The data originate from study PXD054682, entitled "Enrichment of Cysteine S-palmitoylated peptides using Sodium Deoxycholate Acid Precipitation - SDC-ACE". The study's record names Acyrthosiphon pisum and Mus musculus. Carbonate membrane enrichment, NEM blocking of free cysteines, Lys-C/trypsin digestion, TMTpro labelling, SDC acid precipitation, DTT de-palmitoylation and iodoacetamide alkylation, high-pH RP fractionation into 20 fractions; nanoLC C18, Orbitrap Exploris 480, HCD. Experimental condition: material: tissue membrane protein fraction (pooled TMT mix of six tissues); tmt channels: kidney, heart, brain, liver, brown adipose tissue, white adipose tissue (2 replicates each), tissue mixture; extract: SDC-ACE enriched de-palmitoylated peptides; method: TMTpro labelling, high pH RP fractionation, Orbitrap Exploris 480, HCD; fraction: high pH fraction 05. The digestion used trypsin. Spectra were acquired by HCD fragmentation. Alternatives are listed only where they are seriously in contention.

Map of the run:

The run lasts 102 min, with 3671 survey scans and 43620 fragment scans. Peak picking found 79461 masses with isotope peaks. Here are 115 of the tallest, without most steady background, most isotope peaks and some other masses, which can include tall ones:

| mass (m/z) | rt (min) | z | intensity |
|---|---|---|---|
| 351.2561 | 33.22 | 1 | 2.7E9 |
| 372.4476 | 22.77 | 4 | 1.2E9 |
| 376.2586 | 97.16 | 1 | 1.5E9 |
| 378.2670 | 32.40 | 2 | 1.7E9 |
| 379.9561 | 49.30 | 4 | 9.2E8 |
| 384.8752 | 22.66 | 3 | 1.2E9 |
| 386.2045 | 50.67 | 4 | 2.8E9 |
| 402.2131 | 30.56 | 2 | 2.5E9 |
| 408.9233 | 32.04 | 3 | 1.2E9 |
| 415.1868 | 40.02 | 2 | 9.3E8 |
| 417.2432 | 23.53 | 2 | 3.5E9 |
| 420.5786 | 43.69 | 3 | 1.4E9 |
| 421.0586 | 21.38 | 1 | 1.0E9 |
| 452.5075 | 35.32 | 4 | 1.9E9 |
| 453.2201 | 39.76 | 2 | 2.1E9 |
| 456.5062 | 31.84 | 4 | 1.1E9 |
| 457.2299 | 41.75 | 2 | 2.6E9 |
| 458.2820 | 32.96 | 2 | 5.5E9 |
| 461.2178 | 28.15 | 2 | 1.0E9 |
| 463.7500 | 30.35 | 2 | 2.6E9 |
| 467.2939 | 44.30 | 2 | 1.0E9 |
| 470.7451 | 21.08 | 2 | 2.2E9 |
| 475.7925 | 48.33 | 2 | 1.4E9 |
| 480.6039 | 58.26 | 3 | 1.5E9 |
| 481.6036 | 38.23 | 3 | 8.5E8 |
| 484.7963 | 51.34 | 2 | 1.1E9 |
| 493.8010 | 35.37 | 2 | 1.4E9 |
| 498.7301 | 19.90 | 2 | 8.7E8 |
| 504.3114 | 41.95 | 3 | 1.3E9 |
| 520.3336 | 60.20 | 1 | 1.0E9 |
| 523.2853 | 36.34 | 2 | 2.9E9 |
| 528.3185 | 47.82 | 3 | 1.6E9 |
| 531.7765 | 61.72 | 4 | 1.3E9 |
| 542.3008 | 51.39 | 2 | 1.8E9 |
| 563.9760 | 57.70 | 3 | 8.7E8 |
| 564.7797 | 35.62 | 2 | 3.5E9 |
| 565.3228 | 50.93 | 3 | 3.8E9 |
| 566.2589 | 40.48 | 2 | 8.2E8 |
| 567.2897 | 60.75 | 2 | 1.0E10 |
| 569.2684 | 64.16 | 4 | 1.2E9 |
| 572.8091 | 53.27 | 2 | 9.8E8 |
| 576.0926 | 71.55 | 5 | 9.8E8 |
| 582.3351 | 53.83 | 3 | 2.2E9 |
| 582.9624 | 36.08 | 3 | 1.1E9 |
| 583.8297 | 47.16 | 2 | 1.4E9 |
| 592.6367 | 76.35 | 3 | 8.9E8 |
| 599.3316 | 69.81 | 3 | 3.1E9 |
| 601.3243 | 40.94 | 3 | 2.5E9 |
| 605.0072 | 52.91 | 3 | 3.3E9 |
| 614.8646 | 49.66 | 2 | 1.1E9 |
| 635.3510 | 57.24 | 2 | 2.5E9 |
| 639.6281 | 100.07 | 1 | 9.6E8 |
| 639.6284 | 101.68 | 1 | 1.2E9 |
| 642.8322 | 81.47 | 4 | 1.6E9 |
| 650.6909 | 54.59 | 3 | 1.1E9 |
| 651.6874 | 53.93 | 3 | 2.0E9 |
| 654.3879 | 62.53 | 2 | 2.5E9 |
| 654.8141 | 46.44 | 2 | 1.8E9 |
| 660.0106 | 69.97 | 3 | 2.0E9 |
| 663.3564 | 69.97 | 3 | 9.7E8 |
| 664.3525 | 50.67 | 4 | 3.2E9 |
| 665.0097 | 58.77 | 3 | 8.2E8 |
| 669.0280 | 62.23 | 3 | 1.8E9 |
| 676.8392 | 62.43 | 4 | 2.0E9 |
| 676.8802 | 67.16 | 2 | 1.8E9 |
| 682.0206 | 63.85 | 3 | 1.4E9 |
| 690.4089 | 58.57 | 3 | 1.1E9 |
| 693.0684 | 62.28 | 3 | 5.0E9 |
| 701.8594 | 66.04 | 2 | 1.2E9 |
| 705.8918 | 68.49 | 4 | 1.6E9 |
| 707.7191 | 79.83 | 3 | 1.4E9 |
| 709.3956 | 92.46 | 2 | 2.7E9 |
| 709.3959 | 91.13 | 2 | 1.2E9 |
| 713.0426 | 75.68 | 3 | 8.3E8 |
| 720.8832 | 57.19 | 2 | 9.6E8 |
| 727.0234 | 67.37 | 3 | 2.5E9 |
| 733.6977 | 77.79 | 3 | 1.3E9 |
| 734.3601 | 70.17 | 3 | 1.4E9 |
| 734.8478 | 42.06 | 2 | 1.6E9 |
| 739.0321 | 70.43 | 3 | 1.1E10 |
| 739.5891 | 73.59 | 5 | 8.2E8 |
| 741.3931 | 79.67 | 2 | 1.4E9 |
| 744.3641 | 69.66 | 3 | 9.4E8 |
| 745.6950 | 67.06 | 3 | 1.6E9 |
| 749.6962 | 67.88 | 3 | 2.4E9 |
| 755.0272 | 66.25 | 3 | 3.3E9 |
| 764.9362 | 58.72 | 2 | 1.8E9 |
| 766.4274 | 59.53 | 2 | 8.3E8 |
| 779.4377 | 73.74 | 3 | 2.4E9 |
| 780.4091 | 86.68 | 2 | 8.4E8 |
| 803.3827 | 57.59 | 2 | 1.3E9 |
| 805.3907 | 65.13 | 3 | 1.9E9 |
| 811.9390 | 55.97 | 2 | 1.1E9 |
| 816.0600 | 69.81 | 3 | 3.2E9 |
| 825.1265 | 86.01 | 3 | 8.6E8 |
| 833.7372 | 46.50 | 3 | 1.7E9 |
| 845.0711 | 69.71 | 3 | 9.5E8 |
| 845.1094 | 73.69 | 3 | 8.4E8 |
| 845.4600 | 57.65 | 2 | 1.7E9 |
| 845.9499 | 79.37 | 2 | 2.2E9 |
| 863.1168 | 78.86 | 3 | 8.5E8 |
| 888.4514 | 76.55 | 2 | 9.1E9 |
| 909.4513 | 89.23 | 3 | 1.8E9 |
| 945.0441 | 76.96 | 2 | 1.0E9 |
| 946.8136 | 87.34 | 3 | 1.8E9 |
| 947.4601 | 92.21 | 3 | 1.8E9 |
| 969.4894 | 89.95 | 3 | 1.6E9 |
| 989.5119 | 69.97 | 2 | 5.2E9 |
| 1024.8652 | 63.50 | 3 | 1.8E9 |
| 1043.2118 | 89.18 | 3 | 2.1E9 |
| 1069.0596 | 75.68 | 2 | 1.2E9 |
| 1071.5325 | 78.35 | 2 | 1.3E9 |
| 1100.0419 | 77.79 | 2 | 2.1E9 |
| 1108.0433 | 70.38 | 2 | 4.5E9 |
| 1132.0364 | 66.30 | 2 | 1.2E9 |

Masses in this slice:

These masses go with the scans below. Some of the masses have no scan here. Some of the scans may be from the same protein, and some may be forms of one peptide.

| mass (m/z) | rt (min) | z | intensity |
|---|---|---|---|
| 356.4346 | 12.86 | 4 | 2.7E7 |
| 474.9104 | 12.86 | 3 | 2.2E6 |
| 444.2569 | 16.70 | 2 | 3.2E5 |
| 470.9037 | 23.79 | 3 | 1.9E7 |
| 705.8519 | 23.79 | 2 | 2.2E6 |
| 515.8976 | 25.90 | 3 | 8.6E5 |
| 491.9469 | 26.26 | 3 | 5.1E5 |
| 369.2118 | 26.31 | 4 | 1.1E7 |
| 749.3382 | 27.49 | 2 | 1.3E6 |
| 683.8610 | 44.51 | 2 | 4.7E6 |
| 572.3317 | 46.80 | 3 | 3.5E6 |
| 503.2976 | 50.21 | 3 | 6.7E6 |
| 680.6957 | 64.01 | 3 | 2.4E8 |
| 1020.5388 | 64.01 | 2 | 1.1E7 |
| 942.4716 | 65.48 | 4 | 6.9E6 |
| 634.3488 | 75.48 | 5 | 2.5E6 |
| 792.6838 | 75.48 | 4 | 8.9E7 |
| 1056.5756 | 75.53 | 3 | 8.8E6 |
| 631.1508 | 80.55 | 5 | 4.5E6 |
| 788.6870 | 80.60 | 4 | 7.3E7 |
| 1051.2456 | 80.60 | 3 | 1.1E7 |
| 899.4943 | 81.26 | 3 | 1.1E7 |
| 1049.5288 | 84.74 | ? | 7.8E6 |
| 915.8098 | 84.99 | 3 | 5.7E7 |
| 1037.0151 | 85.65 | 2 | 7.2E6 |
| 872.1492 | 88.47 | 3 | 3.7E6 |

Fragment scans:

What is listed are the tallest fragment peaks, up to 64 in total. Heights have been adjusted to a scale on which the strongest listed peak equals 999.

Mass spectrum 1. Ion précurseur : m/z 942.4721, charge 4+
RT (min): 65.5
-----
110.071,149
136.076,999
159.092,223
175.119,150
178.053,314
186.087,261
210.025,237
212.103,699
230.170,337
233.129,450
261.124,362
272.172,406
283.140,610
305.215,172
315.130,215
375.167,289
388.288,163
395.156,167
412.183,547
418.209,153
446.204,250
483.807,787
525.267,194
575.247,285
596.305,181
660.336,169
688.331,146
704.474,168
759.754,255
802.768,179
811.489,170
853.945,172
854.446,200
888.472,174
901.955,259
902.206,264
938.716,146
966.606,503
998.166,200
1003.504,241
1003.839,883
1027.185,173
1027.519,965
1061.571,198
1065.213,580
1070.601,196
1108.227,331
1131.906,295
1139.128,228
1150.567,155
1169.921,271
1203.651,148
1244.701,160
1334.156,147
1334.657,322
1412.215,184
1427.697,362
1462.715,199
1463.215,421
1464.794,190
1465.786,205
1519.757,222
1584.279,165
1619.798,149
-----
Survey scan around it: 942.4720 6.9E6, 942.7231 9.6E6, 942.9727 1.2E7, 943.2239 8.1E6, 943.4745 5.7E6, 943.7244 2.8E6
First choice: YPNAELAWC[Carbamidomethyl]QEEHK[TMTpro]NQGYYDYVK[TMTpro]PR
Probability: 99%
Identified fragments:
- y1 +R, 175.119
- y2 +P, 272.172
- y3 +K[TMTpro], 704.474
- y5 +YV, 966.606
- y5(2+), 483.807
- y7 +YD, 1244.701
- y9 +GY, 1464.794
- y11(2+) +NQ, 853.945
- y18(3+), 1003.504
- y19(3+) +A, 1027.185
- b2 +YP, 261.124
- b3 +N, 375.167
- b4 +A, 446.204
- b5 +E, 575.247
- b6 +L, 688.331
- a2, 233.129
- a4, 418.209
- a6, 660.336
- internal PNA, 283.140
- internal NAE, 315.130
- internal PNAE, 412.183
- internal PNAEL, 525.267
- internal PNAELA, 596.305
- imm H, 110.071
- imm Y, 136.076
- imm W, 159.092
- intact tag, 305.215
- y11(2+) isotope, 854.446
- y9 isotope, 1465.786

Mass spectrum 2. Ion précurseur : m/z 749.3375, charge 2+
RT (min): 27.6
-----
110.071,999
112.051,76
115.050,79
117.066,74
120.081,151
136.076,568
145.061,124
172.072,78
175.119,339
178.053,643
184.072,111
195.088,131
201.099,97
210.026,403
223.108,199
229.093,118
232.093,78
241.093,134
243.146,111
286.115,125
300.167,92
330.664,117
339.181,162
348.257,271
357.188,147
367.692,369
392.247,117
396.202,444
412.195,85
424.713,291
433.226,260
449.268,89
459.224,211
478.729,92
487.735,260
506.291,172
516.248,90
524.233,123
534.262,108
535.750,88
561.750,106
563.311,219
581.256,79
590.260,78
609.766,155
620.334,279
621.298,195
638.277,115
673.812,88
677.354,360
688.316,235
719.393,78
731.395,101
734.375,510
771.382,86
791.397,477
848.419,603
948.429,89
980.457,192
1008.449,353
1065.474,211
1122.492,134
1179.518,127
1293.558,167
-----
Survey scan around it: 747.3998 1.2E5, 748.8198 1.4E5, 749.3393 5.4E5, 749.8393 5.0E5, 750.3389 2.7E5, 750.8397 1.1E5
First choice: [TMTpro]-SGGGGGGGGC[Carbamidomethyl]GGGGGVS
Probability: 99%
Identified fragments:
- b1 +[TMTpro]-S, 392.247
- b2 +G, 449.268
- b3 +G, 506.291
- b4 +G, 563.311
- b5 +G, 620.334
- b6 +G, 677.354
- b7 +G, 734.375
- b8 +G, 791.397
- b9 +G, 848.419
- b10 +C[Carbamidomethyl], 1008.449
- b11 +G, 1065.474
- b12 +G, 1122.492
- b13 +G, 1179.518
- b15 +GG, 1293.558
- a10, 980.457
- internal GGG, 172.072
- internal GGGG, 229.093

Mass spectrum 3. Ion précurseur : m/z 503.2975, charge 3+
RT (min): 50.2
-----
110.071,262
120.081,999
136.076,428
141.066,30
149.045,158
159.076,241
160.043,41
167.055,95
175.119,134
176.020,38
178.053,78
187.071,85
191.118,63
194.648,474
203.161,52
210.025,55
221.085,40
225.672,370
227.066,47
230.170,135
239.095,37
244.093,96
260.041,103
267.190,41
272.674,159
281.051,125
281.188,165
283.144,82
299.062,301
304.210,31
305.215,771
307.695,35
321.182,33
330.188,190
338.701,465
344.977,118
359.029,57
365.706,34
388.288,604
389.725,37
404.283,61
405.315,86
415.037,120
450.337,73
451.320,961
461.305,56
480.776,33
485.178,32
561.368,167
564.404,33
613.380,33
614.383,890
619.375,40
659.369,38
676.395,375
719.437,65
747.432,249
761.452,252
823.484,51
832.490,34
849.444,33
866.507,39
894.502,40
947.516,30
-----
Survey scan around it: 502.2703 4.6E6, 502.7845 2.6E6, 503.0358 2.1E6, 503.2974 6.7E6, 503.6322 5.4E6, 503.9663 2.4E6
First choice: K[TMTpro]QDAFYK[TMTpro]
Probability: 50%
Close rivals: [TMTpro]-KQDAFYK[TMTpro] - 15%
These differ only in where the modification sits.
Identified fragments under the best match:
- y1 +K[TMTpro], 451.320
- y2 +Y, 614.383
- y2(2+), 307.695
- y3 +F, 761.452
- y4 +A, 832.490
- y5 +D, 947.516
- b2 +K[TMTpro]Q, 561.368
- b2(2+), 281.188
- b3 +D, 676.395
- b3(2+), 338.701
- b4 +A, 747.432
- b5 +F, 894.502
- b2-NH3(2+), 272.674
- b3-NH3, 659.369
- b3-NH3(2+), 330.188
- b4-NH3(2+), 365.706
- a1, 405.315
- a4, 719.437
- a5, 866.507
- internal DA-CO, 159.076
- internal DA, 187.071
- internal QD, 244.093
- imm F, 120.081
- imm Y, 136.076
- intact tag, 305.215

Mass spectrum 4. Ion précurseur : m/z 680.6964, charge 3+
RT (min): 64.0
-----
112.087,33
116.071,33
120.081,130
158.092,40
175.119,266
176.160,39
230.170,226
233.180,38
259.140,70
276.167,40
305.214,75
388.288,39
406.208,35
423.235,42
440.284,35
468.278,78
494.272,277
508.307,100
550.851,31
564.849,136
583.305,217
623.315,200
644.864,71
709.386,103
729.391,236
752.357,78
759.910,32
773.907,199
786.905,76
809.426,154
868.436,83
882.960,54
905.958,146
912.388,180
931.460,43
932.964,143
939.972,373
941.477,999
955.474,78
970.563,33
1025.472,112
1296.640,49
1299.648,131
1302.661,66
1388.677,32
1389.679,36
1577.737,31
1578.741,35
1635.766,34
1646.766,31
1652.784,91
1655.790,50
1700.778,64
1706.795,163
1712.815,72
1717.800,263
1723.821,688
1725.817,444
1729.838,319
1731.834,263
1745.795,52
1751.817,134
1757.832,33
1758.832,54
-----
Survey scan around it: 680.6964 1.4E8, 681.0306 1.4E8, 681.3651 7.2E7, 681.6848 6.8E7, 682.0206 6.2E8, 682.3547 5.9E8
First choice: [TMTpro]-YDK[TMTpro]IC[Carbamidomethyl]EEAFTR
Probability: 99%
Identified fragments:
- y1 +R, 175.119
- y2 +T, 276.167
- y3 +F, 423.235
- y4 +A, 494.272
- y5 +E, 623.315
- y6 +E, 752.357
- y7 +C[Carbamidomethyl], 912.388
- y8 +I, 1025.472
- y9(2+) +K[TMTpro], 729.391
- y10(2+) +D, 786.905
- b1 +[TMTpro]-Y, 468.278
- b2 +D, 583.305
- b3(2+) +K[TMTpro], 508.307
- b4(2+) +I, 564.849
- b5(2+) +C[Carbamidomethyl], 644.864
- b6(2+) +E, 709.386
- b7(2+) +E, 773.907
- b8(2+) +A, 809.426
- b9(2+) +F, 882.960
- y1-NH3, 158.092
- y2-NH3, 259.140
- y3-NH3, 406.208
- a1, 440.284
- imm R-NH3, 112.087
- imm F, 120.081
- intact tag, 305.214

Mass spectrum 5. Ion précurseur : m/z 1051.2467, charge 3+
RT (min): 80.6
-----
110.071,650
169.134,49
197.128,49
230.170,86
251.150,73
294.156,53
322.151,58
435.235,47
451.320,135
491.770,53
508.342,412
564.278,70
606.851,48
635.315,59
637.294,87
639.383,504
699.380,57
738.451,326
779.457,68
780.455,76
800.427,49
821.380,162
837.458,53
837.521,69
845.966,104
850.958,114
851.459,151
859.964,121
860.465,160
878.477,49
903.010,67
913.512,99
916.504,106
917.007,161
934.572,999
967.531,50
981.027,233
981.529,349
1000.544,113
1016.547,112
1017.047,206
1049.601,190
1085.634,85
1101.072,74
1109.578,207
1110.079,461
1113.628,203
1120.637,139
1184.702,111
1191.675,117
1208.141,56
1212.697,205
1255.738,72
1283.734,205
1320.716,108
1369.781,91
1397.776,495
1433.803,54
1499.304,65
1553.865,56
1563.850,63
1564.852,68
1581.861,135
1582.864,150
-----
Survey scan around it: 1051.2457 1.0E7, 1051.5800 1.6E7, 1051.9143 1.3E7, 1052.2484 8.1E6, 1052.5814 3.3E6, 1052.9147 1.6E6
First choice: VTDRNITLSLVANPSHLEAADPVVMGK[TMTpro]
Probability: 99%
Identified fragments:
- y1 +K[TMTpro], 451.320
- y2 +G, 508.342
- y3 +M, 639.383
- y4 +V, 738.451
- y5 +V, 837.521
- y6 +P, 934.572
- y7 +D, 1049.601
- y8 +A, 1120.637
- y9 +A, 1191.675
- y10 +E, 1320.716
- y11 +L, 1433.803
- b6, 699.380
- b7 +T, 800.427
- b8 +L, 913.512
- b9 +S, 1000.544
- b10 +L, 1113.628
- b11 +V, 1212.697
- b11(2+), 606.851
- b12 +A, 1283.734
- b13 +N, 1397.776
- b15 +PS, 1581.861
- b16(2+) +H, 859.964
- b17(2+) +L, 916.504
- b18(2+) +E, 981.027
- b19(2+) +A, 1016.547
- b21(2+) +AD, 1109.578
- b9-H2O(2+), 491.770
- b15-H2O, 1563.850
- b16-H2O(2+), 850.958
- b21-NH3(2+), 1101.072
- a10, 1085.634
- a11, 1184.702
- a12, 1255.738
- a13, 1369.781
- a15, 1553.865
- internal PV-CO, 169.134
- internal PV, 197.128
- internal HL, 251.150
- internal PSH, 322.151
- internal PSHL, 435.235
- internal PSHLE, 564.278
- internal PSHLEA, 635.315
- imm H, 110.071
- b16-H2O(2+) isotope, 851.459
- b16(2+) isotope, 860.465
- b17(2+) isotope, 917.007
- b18(2+) isotope, 981.529
- b19(2+) isotope, 1017.047
- b21(2+) isotope, 1110.079
- b15-H2O isotope, 1564.852
- b15 isotope, 1582.864

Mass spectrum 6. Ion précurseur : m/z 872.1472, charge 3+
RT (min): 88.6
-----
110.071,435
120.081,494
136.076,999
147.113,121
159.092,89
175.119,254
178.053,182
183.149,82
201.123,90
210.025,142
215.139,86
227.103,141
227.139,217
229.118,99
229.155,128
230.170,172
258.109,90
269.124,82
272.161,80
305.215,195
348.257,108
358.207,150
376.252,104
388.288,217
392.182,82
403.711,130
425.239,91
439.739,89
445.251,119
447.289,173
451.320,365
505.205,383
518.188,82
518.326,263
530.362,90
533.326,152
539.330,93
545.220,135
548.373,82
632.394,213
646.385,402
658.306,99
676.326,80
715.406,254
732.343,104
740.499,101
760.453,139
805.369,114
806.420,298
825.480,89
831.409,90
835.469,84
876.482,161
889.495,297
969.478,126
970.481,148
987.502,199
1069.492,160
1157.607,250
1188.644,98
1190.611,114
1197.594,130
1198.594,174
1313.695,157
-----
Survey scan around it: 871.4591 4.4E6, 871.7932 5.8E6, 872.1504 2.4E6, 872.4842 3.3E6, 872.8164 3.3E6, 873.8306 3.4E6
First choice: [TMTpro]-EVVQELEGLGVGIGVVHAGYER
Probability: 99%
Identified fragments:
- y1 +R, 175.119
- y6, 732.343
- y7 +V, 831.409
- y9 +GV, 987.502
- y11 +GI, 1157.607
- y13 +GV, 1313.695
- b2 +[TMTpro]-EV, 533.326
- b3 +V, 632.394
- b4 +Q, 760.453
- b5 +E, 889.495
- b8 +LEG, 1188.644
- y9-NH3, 970.481
- imm H, 110.071
- imm Y, 136.076
- intact tag, 305.215

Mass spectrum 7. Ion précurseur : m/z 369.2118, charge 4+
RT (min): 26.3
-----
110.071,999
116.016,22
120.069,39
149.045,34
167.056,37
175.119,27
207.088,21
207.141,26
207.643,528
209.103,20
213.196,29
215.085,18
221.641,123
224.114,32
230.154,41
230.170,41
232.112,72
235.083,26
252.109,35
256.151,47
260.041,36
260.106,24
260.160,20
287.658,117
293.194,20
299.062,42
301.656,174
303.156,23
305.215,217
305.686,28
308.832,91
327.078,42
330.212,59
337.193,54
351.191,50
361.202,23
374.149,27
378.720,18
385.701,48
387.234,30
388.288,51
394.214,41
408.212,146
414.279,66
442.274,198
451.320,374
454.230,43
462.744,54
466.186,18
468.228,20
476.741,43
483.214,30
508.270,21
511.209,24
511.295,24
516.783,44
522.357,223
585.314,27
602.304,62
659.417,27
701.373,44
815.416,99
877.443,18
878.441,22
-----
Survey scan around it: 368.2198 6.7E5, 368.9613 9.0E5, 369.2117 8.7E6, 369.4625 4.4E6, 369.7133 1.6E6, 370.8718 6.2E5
First choice: [TMTpro]-HC[Carbamidomethyl]VNHAK[TMTpro]
Probability: 99%
Identified fragments:
- y1 +K[TMTpro], 451.320
- y2 +A, 522.357
- y3 +H, 659.417
- y3(2+), 330.212
- y4(2+) +N, 387.234
- y6(2+) +C[Carbamidomethyl]V, 516.783
- b1 +[TMTpro]-H, 442.274
- b1(2+), 221.641
- b2 +C[Carbamidomethyl], 602.304
- b2(2+), 301.656
- b3 +V, 701.373
- b3(2+), 351.191
- b4 +N, 815.416
- b4(2+), 408.212
- b5(2+) +H, 476.741
- y4-NH3(2+), 378.720
- y6-NH3(2+), 508.270
- b5-NH3(2+), 468.228
- a1, 414.279
- internal HA, 209.103
- internal NH-CO, 224.114
- internal C[Carbamidomethyl]V-CO, 232.112
- internal NH, 252.109
- internal C[Carbamidomethyl]V, 260.106
- internal C[Carbamidomethyl]VN, 374.149
- internal C[Carbamidomethyl]VNH, 511.209
- imm H, 110.071
- intact tag, 305.215

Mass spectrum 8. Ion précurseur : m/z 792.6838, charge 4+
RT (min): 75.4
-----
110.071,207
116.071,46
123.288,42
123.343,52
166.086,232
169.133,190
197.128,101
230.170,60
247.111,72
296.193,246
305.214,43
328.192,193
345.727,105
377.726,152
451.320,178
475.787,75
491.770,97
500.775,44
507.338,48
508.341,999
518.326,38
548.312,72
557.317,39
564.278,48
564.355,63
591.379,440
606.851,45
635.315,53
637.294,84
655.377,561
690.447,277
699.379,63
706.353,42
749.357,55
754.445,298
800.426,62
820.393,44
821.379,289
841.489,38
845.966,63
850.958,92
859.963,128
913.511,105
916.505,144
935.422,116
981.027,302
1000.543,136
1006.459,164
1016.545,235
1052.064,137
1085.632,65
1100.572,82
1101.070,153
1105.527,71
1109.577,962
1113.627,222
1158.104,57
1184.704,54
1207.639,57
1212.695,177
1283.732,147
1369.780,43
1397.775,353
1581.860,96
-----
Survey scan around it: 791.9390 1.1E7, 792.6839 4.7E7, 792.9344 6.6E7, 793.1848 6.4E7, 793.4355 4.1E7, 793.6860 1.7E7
Compared with scan 5, the neutral mass is about 15.99 Da heavier. Shared peaks include scan 5's b15, b16(2+), b17(2+), b18(2+), b19(2+), b21(2+), y1 and y2. Moved by the same mass: that scan's y3 to 655.377, y4 to 754.445.
First choice: VTDRNITLSLVANPSHLEAADPVVM[Oxidation]GK[TMTpro]
Probability: 99%
Identified fragments:
- y1 +K[TMTpro], 451.320
- y2 +G, 508.341
- y3 +M[Oxidation], 655.377
- y3(2+), 328.192
- y4 +V, 754.445
- y4(2+), 377.726
- y6(2+) +PV, 475.787
- b6, 699.379
- b7 +T, 800.426
- b8 +L, 913.511
- b9 +S, 1000.543
- b9(2+), 500.775
- b10 +L, 1113.627
- b10(2+), 557.317
- b11 +V, 1212.695
- b11(2+), 606.851
- b12 +A, 1283.732
- b13 +N, 1397.775
- b15 +PS, 1581.860
- b16(2+) +H, 859.963
- b17(2+) +L, 916.505
- b18(2+) +E, 981.027
- b19(2+) +A, 1016.545
- b20(2+) +A, 1052.064
- b21(2+) +D, 1109.577
- b22(2+) +P, 1158.104
- b23(2+) +V, 1207.639
- y3-CH4SO, 591.379
- y3-CH4SO(2+), 296.193
- y4-CH4SO, 690.447
- y4-CH4SO(2+), 345.727
- b9-H2O(2+), 491.770
- b10-H2O(2+), 548.312
- b16-H2O(2+), 850.958
- b21-H2O(2+), 1100.572
- b21-NH3(2+), 1101.070
- a10, 1085.632
- a11, 1184.704
- a13, 1369.780
- internal PV-CO, 169.133
- internal PV, 197.128
- internal VM[Oxidation], 247.111
- internal PSHLE, 564.278
- internal PSHLEA, 635.315
- imm H, 110.071
- intact tag, 305.214

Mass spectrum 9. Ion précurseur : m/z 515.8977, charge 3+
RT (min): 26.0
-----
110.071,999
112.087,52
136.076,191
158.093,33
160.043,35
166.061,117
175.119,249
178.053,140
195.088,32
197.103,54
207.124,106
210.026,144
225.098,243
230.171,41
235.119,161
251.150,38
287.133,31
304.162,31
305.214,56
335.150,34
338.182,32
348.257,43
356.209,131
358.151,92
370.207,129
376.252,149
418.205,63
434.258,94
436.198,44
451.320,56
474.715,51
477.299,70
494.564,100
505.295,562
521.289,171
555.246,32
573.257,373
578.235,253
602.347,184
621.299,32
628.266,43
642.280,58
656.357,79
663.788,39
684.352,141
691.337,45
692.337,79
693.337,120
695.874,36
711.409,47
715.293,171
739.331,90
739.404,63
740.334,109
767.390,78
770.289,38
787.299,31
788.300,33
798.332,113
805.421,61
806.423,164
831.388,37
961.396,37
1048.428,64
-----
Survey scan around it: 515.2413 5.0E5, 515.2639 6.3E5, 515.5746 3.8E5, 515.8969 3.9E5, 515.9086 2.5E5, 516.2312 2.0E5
First choice: [TMTpro]-ESYM[Oxidation]HC[Carbamidomethyl]NER
Probability: 99%
Identified fragments:
- y1 +R, 175.119
- y2 +E, 304.162
- y3 +N, 418.205
- y4 +C[Carbamidomethyl], 578.235
- y5 +H, 715.293
- y5(2+), 358.151
- b1 +[TMTpro]-E, 434.258
- b2 +S, 521.289
- b3 +Y, 684.352
- b4 +M[Oxidation], 831.388
- y1-NH3, 158.093
- y2-NH3, 287.133
- y6-CH4SO, 798.332
- y7-CH4SO, 961.396
- y8-CH4SO, 1048.428
- b4-CH4SO, 767.390
- a3, 656.357
- precursor-CH4SO(3+), 494.564
- imm H, 110.071
- imm R-NH3, 112.087
- imm Y, 136.076
- intact tag, 305.214

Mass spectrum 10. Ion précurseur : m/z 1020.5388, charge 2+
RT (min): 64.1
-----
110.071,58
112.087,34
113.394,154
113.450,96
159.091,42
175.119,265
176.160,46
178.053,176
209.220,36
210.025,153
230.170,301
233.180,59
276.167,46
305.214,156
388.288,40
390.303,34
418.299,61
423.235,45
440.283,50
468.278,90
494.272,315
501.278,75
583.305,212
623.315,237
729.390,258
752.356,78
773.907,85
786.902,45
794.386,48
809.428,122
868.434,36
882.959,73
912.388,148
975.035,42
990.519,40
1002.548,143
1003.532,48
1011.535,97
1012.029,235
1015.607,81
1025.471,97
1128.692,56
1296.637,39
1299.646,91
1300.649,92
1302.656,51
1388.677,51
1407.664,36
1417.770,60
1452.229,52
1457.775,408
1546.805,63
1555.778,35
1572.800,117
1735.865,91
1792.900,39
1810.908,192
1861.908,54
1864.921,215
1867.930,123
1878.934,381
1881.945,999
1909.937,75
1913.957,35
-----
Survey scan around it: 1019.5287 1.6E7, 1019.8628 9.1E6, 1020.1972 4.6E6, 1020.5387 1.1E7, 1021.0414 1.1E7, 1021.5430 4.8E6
The same neutral mass as scan 4, at another charge and at about the same time. Shared peaks include that scan's y3, y4, y5, y6, y7, y8, y9(2+) and y10(2+).
First choice: [TMTpro]-YDK[TMTpro]IC[Carbamidomethyl]EEAFTR
Probability: 99%
Identified fragments:
- y1 +R, 175.119
- y2 +T, 276.167
- y3 +F, 423.235
- y4 +A, 494.272
- y5 +E, 623.315
- y6 +E, 752.356
- y7 +C[Carbamidomethyl], 912.388
- y8 +I, 1025.471
- y9 +K[TMTpro], 1457.775
- y9(2+), 729.390
- y10 +D, 1572.800
- y10(2+), 786.902
- b1 +[TMTpro]-Y, 468.278
- b2 +D, 583.305
- b3 +K[TMTpro], 1015.607
- b4 +I, 1128.692
- b6 +C[Carbamidomethyl]E, 1417.770
- b7 +E, 1546.805
- b7(2+), 773.907
- b8(2+) +A, 809.428
- b9(2+) +F, 882.959
- y10-NH3, 1555.778
- a1, 440.283
- precursor-H2O(2+), 1011.535
- precursor-NH3(2+), 1012.029
- imm R-NH3, 112.087
- intact tag, 305.214

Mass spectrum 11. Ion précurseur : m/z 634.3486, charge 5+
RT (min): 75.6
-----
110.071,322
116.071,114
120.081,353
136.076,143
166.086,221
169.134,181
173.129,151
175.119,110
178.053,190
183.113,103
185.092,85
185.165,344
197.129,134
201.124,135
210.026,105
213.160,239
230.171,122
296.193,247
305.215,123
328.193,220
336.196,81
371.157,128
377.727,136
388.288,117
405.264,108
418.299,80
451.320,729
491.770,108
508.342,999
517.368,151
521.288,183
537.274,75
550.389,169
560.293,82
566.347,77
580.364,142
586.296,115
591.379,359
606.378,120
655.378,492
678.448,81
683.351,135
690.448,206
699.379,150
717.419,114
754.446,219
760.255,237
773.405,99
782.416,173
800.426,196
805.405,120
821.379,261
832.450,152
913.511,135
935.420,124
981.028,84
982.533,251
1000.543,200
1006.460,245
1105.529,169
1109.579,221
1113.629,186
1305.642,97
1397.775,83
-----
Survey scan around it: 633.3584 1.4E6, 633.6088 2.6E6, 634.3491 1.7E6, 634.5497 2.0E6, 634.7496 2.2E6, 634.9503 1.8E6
The same neutral mass as scan 8, in a different charge state and at about the same time. The peaks in common include that scan's b18(2+), b21(2+), y1, y2, y3, y3(2+), y4 and y4(2+).
First choice: VTDRNITLSLVANPSHLEAADPVVM[Oxidation]GK[TMTpro]
Probability: 99%
Identified fragments:
- y1 +K[TMTpro], 451.320
- y2 +G, 508.342
- y3 +M[Oxidation], 655.378
- y3(2+), 328.193
- y4 +V, 754.446
- y4(2+), 377.727
- b2 +VT, 201.124
- b5 +DRN, 586.296
- b6 +I, 699.379
- b7 +T, 800.426
- b8 +L, 913.511
- b9 +S, 1000.543
- b10 +L, 1113.629
- b13 +VAN, 1397.775
- b18(2+), 981.028
- b21(2+) +AAD, 1109.579
- y3-CH4SO, 591.379
- y3-CH4SO(2+), 296.193
- y4-CH4SO, 690.448
- b2-H2O, 183.113
- b7-H2O, 782.416
- b9-H2O, 982.533
- b9-H2O(2+), 491.770
- a2, 173.129
- internal PV-CO, 169.134
- internal PS, 185.092
- internal LV-CO, 185.165
- internal PV, 197.129
- internal LV, 213.160
- imm H, 110.071
- intact tag, 305.215

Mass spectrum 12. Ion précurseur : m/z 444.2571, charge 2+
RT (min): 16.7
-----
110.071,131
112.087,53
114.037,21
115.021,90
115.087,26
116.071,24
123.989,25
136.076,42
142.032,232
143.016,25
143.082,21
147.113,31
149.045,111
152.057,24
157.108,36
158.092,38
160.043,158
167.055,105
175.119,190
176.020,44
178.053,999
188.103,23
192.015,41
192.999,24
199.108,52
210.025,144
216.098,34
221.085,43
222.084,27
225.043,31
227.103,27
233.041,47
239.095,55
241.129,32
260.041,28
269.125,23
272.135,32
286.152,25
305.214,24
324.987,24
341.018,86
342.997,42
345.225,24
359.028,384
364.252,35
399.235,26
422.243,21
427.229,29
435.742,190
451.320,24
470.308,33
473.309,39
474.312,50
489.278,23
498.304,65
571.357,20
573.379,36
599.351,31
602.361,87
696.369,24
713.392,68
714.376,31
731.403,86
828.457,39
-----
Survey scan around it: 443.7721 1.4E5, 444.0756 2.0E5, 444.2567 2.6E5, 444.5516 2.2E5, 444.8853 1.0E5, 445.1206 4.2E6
First choice: RELVTNR
Probability: 99%
Identified fragments:
- y1 +R, 175.119
- y4 +VTN, 489.278
- y5 +L, 602.361
- y6 +E, 731.403
- b2 +RE, 286.152
- b3 +L, 399.235
- b4 +V, 498.304
- b5 +T, 599.351
- b6 +N, 713.392
- y1-H2O, 157.108
- y1-NH3, 158.092
- y2-NH3, 272.135
- y6-NH3, 714.376
- b2-NH3, 269.125
- b6-NH3, 696.369
- a4, 470.308
- a5, 571.357
- precursor-NH3(2+), 435.742
- imm R-NH3, 112.087

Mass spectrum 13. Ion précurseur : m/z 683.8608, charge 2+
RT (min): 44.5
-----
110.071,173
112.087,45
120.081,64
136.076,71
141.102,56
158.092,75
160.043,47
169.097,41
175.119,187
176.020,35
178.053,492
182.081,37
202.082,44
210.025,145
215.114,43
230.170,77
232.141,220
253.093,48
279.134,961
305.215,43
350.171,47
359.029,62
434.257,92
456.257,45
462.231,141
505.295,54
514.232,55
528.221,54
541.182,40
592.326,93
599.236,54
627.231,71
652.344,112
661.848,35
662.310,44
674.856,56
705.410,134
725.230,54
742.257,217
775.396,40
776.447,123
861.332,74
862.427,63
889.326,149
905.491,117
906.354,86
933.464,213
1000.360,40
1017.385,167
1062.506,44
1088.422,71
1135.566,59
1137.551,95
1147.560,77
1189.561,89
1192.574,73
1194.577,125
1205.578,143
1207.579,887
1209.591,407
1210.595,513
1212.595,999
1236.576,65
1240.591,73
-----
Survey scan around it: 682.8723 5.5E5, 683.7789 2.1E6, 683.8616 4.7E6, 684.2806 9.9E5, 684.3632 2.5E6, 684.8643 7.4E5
First choice: [TMTpro]-EASLAETEGR
Probability: 99%
Identified fragments:
- y1 +R, 175.119
- y2 +G, 232.141
- y4 +TE, 462.231
- y6 +AE, 662.310
- y7 +L, 775.396
- y8 +S, 862.427
- y9 +A, 933.464
- b1 +[TMTpro]-E, 434.257
- b2 +A, 505.295
- b3 +S, 592.326
- b4 +L, 705.410
- b5 +A, 776.447
- b6 +E, 905.491
- y1-NH3, 158.092
- y2-NH3, 215.114
- precursor-H2O(2+), 674.856
- imm R-NH3, 112.087
- intact tag, 305.215

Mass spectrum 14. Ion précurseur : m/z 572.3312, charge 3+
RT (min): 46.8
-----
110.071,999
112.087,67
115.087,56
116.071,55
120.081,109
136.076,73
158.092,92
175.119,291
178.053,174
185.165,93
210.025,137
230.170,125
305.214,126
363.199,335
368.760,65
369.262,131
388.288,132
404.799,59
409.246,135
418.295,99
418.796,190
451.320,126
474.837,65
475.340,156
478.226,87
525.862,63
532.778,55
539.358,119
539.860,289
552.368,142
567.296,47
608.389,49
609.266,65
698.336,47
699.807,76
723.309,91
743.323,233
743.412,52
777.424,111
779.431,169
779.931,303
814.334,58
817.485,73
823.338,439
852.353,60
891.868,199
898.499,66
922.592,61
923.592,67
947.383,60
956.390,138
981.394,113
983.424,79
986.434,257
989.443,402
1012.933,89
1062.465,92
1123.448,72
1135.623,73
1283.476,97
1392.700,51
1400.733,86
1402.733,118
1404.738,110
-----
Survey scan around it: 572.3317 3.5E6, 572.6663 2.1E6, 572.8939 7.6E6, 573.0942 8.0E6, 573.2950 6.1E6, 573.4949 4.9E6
First choice: [TMTpro]-RQLDSC[Carbamidomethyl]VTK[TMTpro]
Probability: 65%
Identified fragments:
- y1 +K[TMTpro], 451.320
- y2 +T, 552.368
- y5 +SC[Carbamidomethyl]V, 898.499
- b4, 817.485
- b4(2+), 409.246
- b6(2+) +SC[Carbamidomethyl], 532.778
- imm R-NH3, 112.087
- intact tag, 305.214
Apparently also in the isolation window: [TMTpro]-K[TMTpro]VIEHC[Carbamidomethyl]SNFREENMDTSR (5+, m/z 572.89): y1 175.119, y3 363.199, y4 478.226, y5 609.266, y6 723.309, y7 852.353, y8 981.394

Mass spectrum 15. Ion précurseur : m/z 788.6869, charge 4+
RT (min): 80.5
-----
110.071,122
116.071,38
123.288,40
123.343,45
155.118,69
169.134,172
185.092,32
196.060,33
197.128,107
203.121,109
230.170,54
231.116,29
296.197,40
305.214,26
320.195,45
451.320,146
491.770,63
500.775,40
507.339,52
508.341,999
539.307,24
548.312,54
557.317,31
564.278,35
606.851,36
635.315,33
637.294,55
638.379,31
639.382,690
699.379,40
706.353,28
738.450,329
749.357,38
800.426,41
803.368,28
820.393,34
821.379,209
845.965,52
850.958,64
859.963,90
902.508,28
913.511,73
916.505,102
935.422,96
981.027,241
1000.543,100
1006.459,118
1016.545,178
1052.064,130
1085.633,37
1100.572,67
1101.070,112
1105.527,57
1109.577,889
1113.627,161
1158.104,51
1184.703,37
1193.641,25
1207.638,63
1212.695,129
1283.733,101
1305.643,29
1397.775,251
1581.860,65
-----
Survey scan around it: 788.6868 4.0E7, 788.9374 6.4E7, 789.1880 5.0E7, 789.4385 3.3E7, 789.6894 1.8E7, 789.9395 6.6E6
Same neutral mass as scan 5, at another charge and at about the same time. Shared peaks include scan 5's b17(2+), b18(2+), b19(2+), b21(2+), y1, y2, y3 and y4.
First choice: VTDRNITLSLVANPSHLEAADPVVMGK[TMTpro]
Probability: 99%
Identified fragments:
- y1 +K[TMTpro], 451.320
- y2 +G, 508.341
- y3 +M, 639.382
- y3(2+), 320.195
- y4 +V, 738.450
- b6, 699.379
- b7 +T, 800.426
- b8 +L, 913.511
- b9 +S, 1000.543
- b9(2+), 500.775
- b10 +L, 1113.627
- b10(2+), 557.317
- b11 +V, 1212.695
- b11(2+), 606.851
- b12 +A, 1283.733
- b13 +N, 1397.775
- b15 +PS, 1581.860
- b16(2+) +H, 859.963
- b17(2+) +L, 916.505
- b18(2+) +E, 981.027
- b19(2+) +A, 1016.545
- b20(2+) +A, 1052.064
- b21(2+) +D, 1109.577
- b22(2+) +P, 1158.104
- b23(2+) +V, 1207.638
- b9-H2O(2+), 491.770
- b10-H2O(2+), 548.312
- b16-H2O(2+), 850.958
- b21-H2O(2+), 1100.572
- b21-NH3(2+), 1101.070
- a10, 1085.633
- a11, 1184.703
- internal PV-CO, 169.134
- internal PS, 185.092
- internal PV, 197.128
- internal VM-CO, 203.121
- internal VM, 231.116
- internal PVV, 296.197
- internal PSHLE, 564.278
- internal PSHLEA, 635.315
- imm H, 110.071
- intact tag, 305.214

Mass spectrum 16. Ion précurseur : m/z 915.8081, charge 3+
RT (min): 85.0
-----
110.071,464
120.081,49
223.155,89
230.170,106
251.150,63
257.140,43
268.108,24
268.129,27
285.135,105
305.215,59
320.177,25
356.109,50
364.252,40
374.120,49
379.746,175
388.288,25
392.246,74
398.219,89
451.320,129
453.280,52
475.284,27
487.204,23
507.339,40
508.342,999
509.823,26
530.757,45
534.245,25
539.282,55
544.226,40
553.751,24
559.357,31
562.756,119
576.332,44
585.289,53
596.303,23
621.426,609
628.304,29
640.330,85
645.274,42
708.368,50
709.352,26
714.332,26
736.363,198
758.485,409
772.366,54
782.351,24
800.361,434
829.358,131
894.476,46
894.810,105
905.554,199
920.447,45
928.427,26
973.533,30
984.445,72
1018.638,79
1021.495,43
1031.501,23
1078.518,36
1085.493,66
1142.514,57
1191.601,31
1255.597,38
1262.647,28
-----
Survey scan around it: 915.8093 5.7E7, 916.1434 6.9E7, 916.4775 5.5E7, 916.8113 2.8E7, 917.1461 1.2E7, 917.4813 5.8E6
First choice: [TMTpro]-SM[Oxidation]TC[Carbamidomethyl]PSTGLEEDVLFHIGK[TMTpro]
Probability: 99%
Identified fragments:
- y1 +K[TMTpro], 451.320
- y2 +G, 508.342
- y3 +I, 621.426
- y4 +H, 758.485
- y4(2+), 379.746
- y5 +F, 905.554
- y5(2+), 453.280
- y6 +L, 1018.638
- y6(2+), 509.823
- y7(2+) +V, 559.357
- y15(2+), 973.533
- b1 +[TMTpro]-S, 392.246
- b2 +M[Oxidation], 539.282
- b3 +T, 640.330
- b4 +C[Carbamidomethyl], 800.361
- b6 +PS, 984.445
- b7 +T, 1085.493
- b8 +G, 1142.514
- b9 +L, 1255.597
- b2-CH4SO, 475.284
- b3-CH4SO, 576.332
- b4-CH4SO, 736.363
- b4-H2O, 782.351
- b6-CH4SO, 920.447
- b7-CH4SO, 1021.495
- b8-CH4SO, 1078.518
- b9-CH4SO, 1191.601
- a1, 364.252
- a4, 772.366
- precursor-CH4SO(3+), 894.476
- internal HI-CO, 223.155
- internal HI, 251.150
- internal FH-CO, 257.140
- internal FH, 285.135
- internal EED-H2O, 356.109
- internal EED, 374.120
- internal LFH, 398.219
- internal LEED, 487.204
- internal PSTGLE, 585.289
- imm H, 110.071
- imm F, 120.081
- intact tag, 305.215
- precursor-CH4SO(3+) isotope, 894.810

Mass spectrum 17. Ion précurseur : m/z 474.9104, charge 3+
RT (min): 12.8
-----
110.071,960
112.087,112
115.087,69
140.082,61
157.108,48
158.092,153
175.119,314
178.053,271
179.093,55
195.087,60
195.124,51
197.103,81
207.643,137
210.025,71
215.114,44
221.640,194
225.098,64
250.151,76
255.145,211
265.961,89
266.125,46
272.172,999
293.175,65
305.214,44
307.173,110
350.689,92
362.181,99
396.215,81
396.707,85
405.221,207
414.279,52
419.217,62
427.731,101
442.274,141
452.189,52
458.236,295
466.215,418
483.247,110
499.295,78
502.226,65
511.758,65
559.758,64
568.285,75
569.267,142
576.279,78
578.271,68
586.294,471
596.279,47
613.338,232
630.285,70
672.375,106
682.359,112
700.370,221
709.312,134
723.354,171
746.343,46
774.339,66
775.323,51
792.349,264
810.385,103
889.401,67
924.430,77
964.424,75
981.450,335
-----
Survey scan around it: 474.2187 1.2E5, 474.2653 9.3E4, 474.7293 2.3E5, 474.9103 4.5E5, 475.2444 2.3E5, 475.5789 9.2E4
First choice: [TMTpro]-HGNSHQGEPR
Probability: 99%
Identified fragments:
- y1 +R, 175.119
- y2 +P, 272.172
- y4 +GE, 458.236
- y5 +Q, 586.294
- y6 +H, 723.354
- y6(2+), 362.181
- y7 +S, 810.385
- y8 +N, 924.430
- y9 +G, 981.450
- b1 +[TMTpro]-H, 442.274
- b1(2+), 221.640
- b2 +G, 499.295
- b2(2+), 250.151
- b3 +N, 613.338
- b3(2+), 307.173
- b4 +S, 700.370
- b4(2+), 350.689
- b5(2+) +H, 419.217
- b6(2+) +Q, 483.247
- b7(2+) +G, 511.758
- b8(2+) +E, 576.279
- y1-H2O, 157.108
- y1-NH3, 158.092
- y2-NH3, 255.145
- y5-H2O, 568.285
- y5-NH3, 569.267
- y9-NH3, 964.424
- b4-H2O, 682.359
- a1, 414.279
- a4, 672.375
- internal SH-CO, 197.103
- internal SH, 225.098
- internal HQ, 266.125
- internal HQGE, 452.189
- imm H, 110.071
- imm R-NH3, 112.087
- intact tag, 305.214

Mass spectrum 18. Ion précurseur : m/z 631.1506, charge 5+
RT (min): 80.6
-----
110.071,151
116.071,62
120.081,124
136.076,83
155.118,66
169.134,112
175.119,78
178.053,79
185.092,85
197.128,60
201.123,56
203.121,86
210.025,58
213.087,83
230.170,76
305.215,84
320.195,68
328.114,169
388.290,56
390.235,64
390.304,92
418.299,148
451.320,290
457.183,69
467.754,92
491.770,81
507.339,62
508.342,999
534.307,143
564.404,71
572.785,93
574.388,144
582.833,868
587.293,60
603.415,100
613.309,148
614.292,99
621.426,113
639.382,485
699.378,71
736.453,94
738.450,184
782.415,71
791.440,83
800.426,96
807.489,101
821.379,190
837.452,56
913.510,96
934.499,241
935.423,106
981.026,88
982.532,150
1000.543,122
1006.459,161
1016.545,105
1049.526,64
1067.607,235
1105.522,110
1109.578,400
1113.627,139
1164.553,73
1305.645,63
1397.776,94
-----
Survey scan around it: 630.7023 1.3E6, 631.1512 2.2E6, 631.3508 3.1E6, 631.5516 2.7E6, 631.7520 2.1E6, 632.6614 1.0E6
The same neutral mass as scan 5, at another charge and at about the same time. The peaks in common include that scan's b13, b18(2+), b19(2+), b21(2+), y1, y2, y3 and y4.
First choice: VTDRNITLSLVANPSHLEAADPVVMGK[TMTpro]
Probability: 99%
Identified fragments:
- y1 +K[TMTpro], 451.320
- y2 +G, 508.342
- y3 +M, 639.382
- y3(2+), 320.195
- y4 +V, 738.450
- b2 +VT, 201.123
- b6, 699.378
- b7 +T, 800.426
- b8 +L, 913.510
- b9 +S, 1000.543
- b10 +L, 1113.627
- b13 +VAN, 1397.776
- b15(2+) +PS, 791.440
- b18(2+) +HLE, 981.026
- b19(2+) +A, 1016.545
- b21(2+) +AD, 1109.578
- b7-H2O, 782.415
- b9-H2O, 982.532
- b9-H2O(2+), 491.770
- internal PV-CO, 169.134
- internal PS, 185.092
- internal PV, 197.128
- internal DP, 213.087
- imm H, 110.071
- intact tag, 305.215

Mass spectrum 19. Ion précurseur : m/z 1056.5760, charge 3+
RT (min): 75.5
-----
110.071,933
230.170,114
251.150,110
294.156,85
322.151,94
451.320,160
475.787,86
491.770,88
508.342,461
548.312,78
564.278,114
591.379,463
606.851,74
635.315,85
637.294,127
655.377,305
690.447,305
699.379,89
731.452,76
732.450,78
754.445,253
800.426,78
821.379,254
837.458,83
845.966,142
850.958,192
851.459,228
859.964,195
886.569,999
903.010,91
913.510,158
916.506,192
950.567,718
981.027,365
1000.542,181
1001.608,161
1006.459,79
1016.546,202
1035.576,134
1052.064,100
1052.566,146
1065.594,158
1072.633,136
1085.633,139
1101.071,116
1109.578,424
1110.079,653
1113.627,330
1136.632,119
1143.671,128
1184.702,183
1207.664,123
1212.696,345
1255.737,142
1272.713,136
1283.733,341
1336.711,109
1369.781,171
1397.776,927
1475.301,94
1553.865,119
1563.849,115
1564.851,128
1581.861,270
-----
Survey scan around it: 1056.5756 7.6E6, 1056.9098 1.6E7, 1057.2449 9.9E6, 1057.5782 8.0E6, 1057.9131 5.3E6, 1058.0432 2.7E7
The same neutral mass as scan 8, in a different charge state and at about the same time. Recurring here: scan 8's b19(2+), b20(2+), b21(2+), y1, y2, y3, y4 and y6(2+).
First choice: VTDRNITLSLVANPSHLEAADPVVM[Oxidation]GK[TMTpro]
Probability: 99%
Identified fragments:
- y1 +K[TMTpro], 451.320
- y2 +G, 508.342
- y3 +M[Oxidation], 655.377
- y4 +V, 754.445
- y6 +PV, 950.567
- y6(2+), 475.787
- y7 +D, 1065.594
- y8 +A, 1136.632
- y9 +A, 1207.664
- y10 +E, 1336.711
- b6, 699.379
- b7 +T, 800.426
- b8 +L, 913.510
- b9 +S, 1000.542
- b10 +L, 1113.627
- b11 +V, 1212.696
- b11(2+), 606.851
- b12 +A, 1283.733
- b13 +N, 1397.776
- b15 +PS, 1581.861
- b16(2+) +H, 859.964
- b17(2+) +L, 916.506
- b18(2+) +E, 981.027
- b19(2+) +A, 1016.546
- b20(2+) +A, 1052.064
- b21(2+) +D, 1109.578
- y3-CH4SO, 591.379
- y4-CH4SO, 690.447
- y6-CH4SO, 886.569
- y8-CH4SO, 1072.633
- y9-CH4SO, 1143.671
- y10-CH4SO, 1272.713
- y25-H2O(2+), 1475.301
- b9-H2O(2+), 491.770
- b10-H2O(2+), 548.312
- b15-H2O, 1563.849
- b16-H2O(2+), 850.958
- b21-NH3(2+), 1101.071
- a10, 1085.633
- a11, 1184.702
- a12, 1255.737
- a13, 1369.781
- a15, 1553.865
- internal HL, 251.150
- internal PSH, 322.151
- internal PSHLE, 564.278
- internal PSHLEA, 635.315
- imm H, 110.071
- b16-H2O(2+) isotope, 851.459
- b20(2+) isotope, 1052.566
- b21(2+) isotope, 1110.079
- b15-H2O isotope, 1564.851

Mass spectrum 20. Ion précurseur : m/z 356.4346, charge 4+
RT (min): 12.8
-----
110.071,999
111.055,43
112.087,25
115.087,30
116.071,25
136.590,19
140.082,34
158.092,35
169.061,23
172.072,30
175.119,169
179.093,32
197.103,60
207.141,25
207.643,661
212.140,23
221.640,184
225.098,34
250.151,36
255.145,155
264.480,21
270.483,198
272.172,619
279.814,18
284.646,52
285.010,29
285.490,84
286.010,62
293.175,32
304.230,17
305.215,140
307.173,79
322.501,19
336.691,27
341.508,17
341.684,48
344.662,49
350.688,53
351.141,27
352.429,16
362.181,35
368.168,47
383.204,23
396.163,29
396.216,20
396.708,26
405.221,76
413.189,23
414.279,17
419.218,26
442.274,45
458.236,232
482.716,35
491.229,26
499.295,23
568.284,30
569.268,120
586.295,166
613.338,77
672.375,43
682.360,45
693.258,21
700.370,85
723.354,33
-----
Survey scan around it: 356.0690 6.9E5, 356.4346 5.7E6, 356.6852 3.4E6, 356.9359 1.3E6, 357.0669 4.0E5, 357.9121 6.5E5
The same neutral mass as scan 17, in a different charge state and at about the same time. The peaks in common include scan 17's b4(2+), b5(2+), y1, y2, y4, y5, y6 and y6(2+).
First choice: [TMTpro]-HGNSHQGEPR
Probability: 99%
Identified fragments:
- y1 +R, 175.119
- y2 +P, 272.172
- y2(2+), 136.590
- y4 +GE, 458.236
- y5 +Q, 586.295
- y6 +H, 723.354
- y6(2+), 362.181
- y9(2+) +GNS, 491.229
- b1 +[TMTpro]-H, 442.274
- b1(2+), 221.640
- b2 +G, 499.295
- b2(2+), 250.151
- b3 +N, 613.338
- b3(2+), 307.173
- b4 +S, 700.370
- b4(2+), 350.688
- b5(2+) +H, 419.218
- b5(3+), 279.814
- b6(3+) +Q, 322.501
- b7(3+) +G, 341.508
- y1-NH3, 158.092
- y2-NH3, 255.145
- y3-H2O, 383.204
- y5-H2O, 568.284
- y5-NH3, 569.268
- y5-H2O(2+), 284.646
- y9-NH3(2+), 482.716
- b4-H2O, 682.360
- b4-H2O(2+), 341.684
- a1, 414.279
- a4, 672.375
- internal GN, 172.072
- internal SH-CO, 197.103
- internal SH, 225.098
- internal GNSH, 396.163
- imm H, 110.071
- imm R-NH3, 112.087
- intact tag, 305.215

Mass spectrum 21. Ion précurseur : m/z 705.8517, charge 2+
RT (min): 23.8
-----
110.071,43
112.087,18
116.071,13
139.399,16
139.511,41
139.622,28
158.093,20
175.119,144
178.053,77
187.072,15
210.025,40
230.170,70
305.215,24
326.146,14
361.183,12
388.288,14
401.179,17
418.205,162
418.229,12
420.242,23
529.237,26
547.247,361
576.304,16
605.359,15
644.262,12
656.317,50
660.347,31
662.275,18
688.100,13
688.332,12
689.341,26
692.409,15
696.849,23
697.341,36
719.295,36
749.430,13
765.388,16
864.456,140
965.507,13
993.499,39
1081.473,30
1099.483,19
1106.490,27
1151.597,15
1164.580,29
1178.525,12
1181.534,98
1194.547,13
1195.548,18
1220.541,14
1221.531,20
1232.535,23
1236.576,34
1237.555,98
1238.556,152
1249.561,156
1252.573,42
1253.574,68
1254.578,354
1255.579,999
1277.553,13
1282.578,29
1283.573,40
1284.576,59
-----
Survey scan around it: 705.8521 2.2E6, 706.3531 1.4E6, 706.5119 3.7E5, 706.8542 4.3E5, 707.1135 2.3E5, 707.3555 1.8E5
First choice: VC[Carbamidomethyl]K[TMTpro]GDEGGER
Probability: 99%
Identified fragments:
- y1 +R, 175.119
- y3 +GE, 361.183
- y4 +G, 418.205
- y5 +E, 547.247
- y6 +D, 662.275
- y7 +G, 719.295
- y8 +K[TMTpro], 1151.597
- y8(2+), 576.304
- y9(2+) +C[Carbamidomethyl], 656.317
- b3 +VC[Carbamidomethyl]K[TMTpro], 692.409
- b4 +G, 749.430
- b5 +D, 864.456
- b6 +E, 993.499
- b9 +GGE, 1236.576
- y1-NH3, 158.093
- y4-NH3, 401.179
- y5-H2O, 529.237
- y6-H2O, 644.262
- a6, 965.507
- precursor-H2O(2+), 696.849
- precursor-NH3(2+), 697.341
- internal K[TMTpro]GD, 605.359
- internal C[Carbamidomethyl]K[TMTpro]GD, 765.388
- imm R-NH3, 112.087
- intact tag, 305.215

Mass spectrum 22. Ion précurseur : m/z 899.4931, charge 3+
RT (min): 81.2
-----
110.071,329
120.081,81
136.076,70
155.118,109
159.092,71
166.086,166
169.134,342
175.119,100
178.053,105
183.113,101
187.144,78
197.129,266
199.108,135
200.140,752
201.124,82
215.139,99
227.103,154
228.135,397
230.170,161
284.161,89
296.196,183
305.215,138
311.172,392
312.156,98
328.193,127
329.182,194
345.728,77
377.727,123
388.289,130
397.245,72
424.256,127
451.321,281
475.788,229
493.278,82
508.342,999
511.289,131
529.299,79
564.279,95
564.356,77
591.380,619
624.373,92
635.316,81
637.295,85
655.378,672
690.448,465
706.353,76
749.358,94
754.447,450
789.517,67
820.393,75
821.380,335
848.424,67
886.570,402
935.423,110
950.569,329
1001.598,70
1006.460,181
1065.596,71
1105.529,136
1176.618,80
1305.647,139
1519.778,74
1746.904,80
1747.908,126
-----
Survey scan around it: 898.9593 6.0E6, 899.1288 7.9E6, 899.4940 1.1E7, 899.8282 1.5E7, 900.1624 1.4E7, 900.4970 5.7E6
Relative to scan 8, this peptide measures about 471.25 Da lighter. Recurring here: that scan's y1, y2, y3, y3(2+), y4, y4(2+) and y6(2+). Moved by the same mass: scan 8's b6 to 228.135 (b2 here), b7 to 329.182 (b3 here), b9 to 529.299 (b5 here).
First choice: NITLSLVANPSHLEAADPVVM[Oxidation]GK[TMTpro]
Probability: 90%
Identified fragments:
- y1 +K[TMTpro], 451.321
- y2 +G, 508.342
- y3 +M[Oxidation], 655.378
- y3(2+), 328.193
- y4 +V, 754.447
- y4(2+), 377.727
- y6 +PV, 950.569
- y6(2+), 475.788
- y7 +D, 1065.596
- b2 +NI, 228.135
- b3 +T, 329.182
- b5 +LS, 529.299
- b17, 1746.904
- y3-CH4SO, 591.380
- y3-CH4SO(2+), 296.196
- y4-CH4SO, 690.448
- y4-CH4SO(2+), 345.728
- y5-CH4SO, 789.517
- y6-CH4SO, 886.570
- y7-CH4SO, 1001.598
- b3-H2O, 311.172
- b3-NH3, 312.156
- b4-H2O, 424.256
- b5-H2O, 511.289
- b6-H2O, 624.373
- a2, 200.140
- internal PV-CO, 169.134
- internal LS-H2O, 183.113
- internal IT-CO, 187.144
- internal PV, 197.129
- internal LS, 201.124
- internal IT, 215.139
- internal PSHLE, 564.279
- internal PSHLEA, 635.316
- imm H, 110.071
- intact tag, 305.215
- b17 isotope, 1747.908

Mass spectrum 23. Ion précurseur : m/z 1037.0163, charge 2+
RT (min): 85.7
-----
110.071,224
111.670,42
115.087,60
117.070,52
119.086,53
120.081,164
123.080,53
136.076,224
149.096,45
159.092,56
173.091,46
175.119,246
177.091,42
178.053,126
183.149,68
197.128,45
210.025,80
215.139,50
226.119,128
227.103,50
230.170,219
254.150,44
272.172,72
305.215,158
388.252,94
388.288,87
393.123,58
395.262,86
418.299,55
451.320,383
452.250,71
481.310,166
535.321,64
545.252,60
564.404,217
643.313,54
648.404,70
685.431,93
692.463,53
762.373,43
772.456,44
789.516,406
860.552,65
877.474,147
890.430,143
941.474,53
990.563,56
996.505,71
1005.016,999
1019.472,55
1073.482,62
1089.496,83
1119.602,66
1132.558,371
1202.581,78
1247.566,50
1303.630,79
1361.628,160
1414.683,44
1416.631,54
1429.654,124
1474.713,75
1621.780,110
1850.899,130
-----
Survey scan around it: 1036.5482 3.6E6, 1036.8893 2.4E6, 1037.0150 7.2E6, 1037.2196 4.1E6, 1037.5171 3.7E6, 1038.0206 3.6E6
First choice: [TMTpro]-M[Oxidation]FINDLEQC[Carbamidomethyl]QWIR
Probability: 99%
Identified fragments:
- y1 +R, 175.119
- y5, 762.373
- y6 +Q, 890.430
- y7 +E, 1019.472
- y8 +L, 1132.558
- y10 +ND, 1361.628
- y11 +I, 1474.713
- y12 +F, 1621.780
- b1 +[TMTpro]-M[Oxidation], 452.250
- b5, 941.474
- b2-CH4SO, 535.321
- b3-CH4SO, 648.404
- b5-CH4SO, 877.474
- b6-CH4SO, 990.563
- b7-CH4SO, 1119.602
- precursor-CH4SO(2+), 1005.016
- imm F, 120.081
- imm W, 159.092
- intact tag, 305.215

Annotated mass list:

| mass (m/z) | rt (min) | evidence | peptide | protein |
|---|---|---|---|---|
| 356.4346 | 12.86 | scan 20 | [TMTpro]-HGNSHQGEPR | KRT10 of Homo sapiens (or a close relative), a contaminant |
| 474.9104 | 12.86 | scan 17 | [TMTpro]-HGNSHQGEPR | KRT10 of Homo sapiens (or a close relative), a contaminant |
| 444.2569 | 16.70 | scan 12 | RELVTNR | Ogdh |
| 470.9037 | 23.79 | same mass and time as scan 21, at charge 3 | VC[Carbamidomethyl]K[TMTpro]GDEGGER | Sema4b |
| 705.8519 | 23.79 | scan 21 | VC[Carbamidomethyl]K[TMTpro]GDEGGER | Sema4b |
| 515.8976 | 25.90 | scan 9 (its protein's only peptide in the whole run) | [TMTpro]-ESYM[Oxidation]HC[Carbamidomethyl]NER | Nrap (rests on one peptide) |
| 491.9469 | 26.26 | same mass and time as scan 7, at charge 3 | [TMTpro]-HC[Carbamidomethyl]VNHAK[TMTpro] | Chchd3 |
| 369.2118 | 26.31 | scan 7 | [TMTpro]-HC[Carbamidomethyl]VNHAK[TMTpro] | Chchd3 |
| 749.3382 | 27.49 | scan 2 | [TMTpro]-SGGGGGGGGC[Carbamidomethyl]GGGGGVS | KRT10 of Homo sapiens (or a close relative), a contaminant |
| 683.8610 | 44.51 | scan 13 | [TMTpro]-EASLAETEGR | KRT10 of Homo sapiens (or a close relative), a contaminant |
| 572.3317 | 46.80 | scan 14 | [TMTpro]-RQLDSC[Carbamidomethyl]VTK[TMTpro] (uncertain) | Fam136a, if the peptide is right |
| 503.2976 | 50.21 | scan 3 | K[TMTpro]QDAFYK[TMTpro] (uncertain) | Chchd3, if the peptide is right |
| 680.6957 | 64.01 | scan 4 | [TMTpro]-YDK[TMTpro]IC[Carbamidomethyl]EEAFTR | Ogdh |
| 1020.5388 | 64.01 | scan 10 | [TMTpro]-YDK[TMTpro]IC[Carbamidomethyl]EEAFTR | Ogdh |
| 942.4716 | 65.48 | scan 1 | YPNAELAWC[Carbamidomethyl]QEEHK[TMTpro]NQGYYDYVK[TMTpro]PR | Ogdh |
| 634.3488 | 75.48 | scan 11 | VTDRNITLSLVANPSHLEAADPVVM[Oxidation]GK[TMTpro] | Ogdh |
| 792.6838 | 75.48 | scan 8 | VTDRNITLSLVANPSHLEAADPVVM[Oxidation]GK[TMTpro] | Ogdh |
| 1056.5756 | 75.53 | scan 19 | VTDRNITLSLVANPSHLEAADPVVM[Oxidation]GK[TMTpro] | Ogdh |
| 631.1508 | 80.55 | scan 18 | VTDRNITLSLVANPSHLEAADPVVMGK[TMTpro] | Ogdh |
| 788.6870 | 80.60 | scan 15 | VTDRNITLSLVANPSHLEAADPVVMGK[TMTpro] | Ogdh |
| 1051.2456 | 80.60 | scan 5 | VTDRNITLSLVANPSHLEAADPVVMGK[TMTpro] | Ogdh |
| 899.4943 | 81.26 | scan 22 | NITLSLVANPSHLEAADPVVM[Oxidation]GK[TMTpro] | Ogdh |
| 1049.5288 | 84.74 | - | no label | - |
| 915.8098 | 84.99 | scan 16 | [TMTpro]-SM[Oxidation]TC[Carbamidomethyl]PSTGLEEDVLFHIGK[TMTpro] | Ogdh |
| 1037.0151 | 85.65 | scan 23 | [TMTpro]-M[Oxidation]FINDLEQC[Carbamidomethyl]QWIR | Ogdh |
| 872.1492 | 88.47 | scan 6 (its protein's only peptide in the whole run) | [TMTpro]-EVVQELEGLGVGIGVVHAGYER | Dnajc16 (rests on one peptide) |

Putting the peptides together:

- Scans 1, 4, 5, 8, 10, 11, 12, 15, 16, 18, 19, 22 and 23: 7 peptides of 2-oxoglutarate dehydrogenase complex component E1 (Ogdh, Q60597). These scans cover residues 223-235, 361-387, 562-572, 601-619, 643-649 and 948-972 of its 1023 residues.
- Scans 2, 13, 17 and 20: 3 peptides of Keratin, type I cytoskeletal 10 (KRT10, P13645, Homo sapiens), a common contaminant. These scans cover residues 16-32, 185-194 and 390-399 of its 584 residues.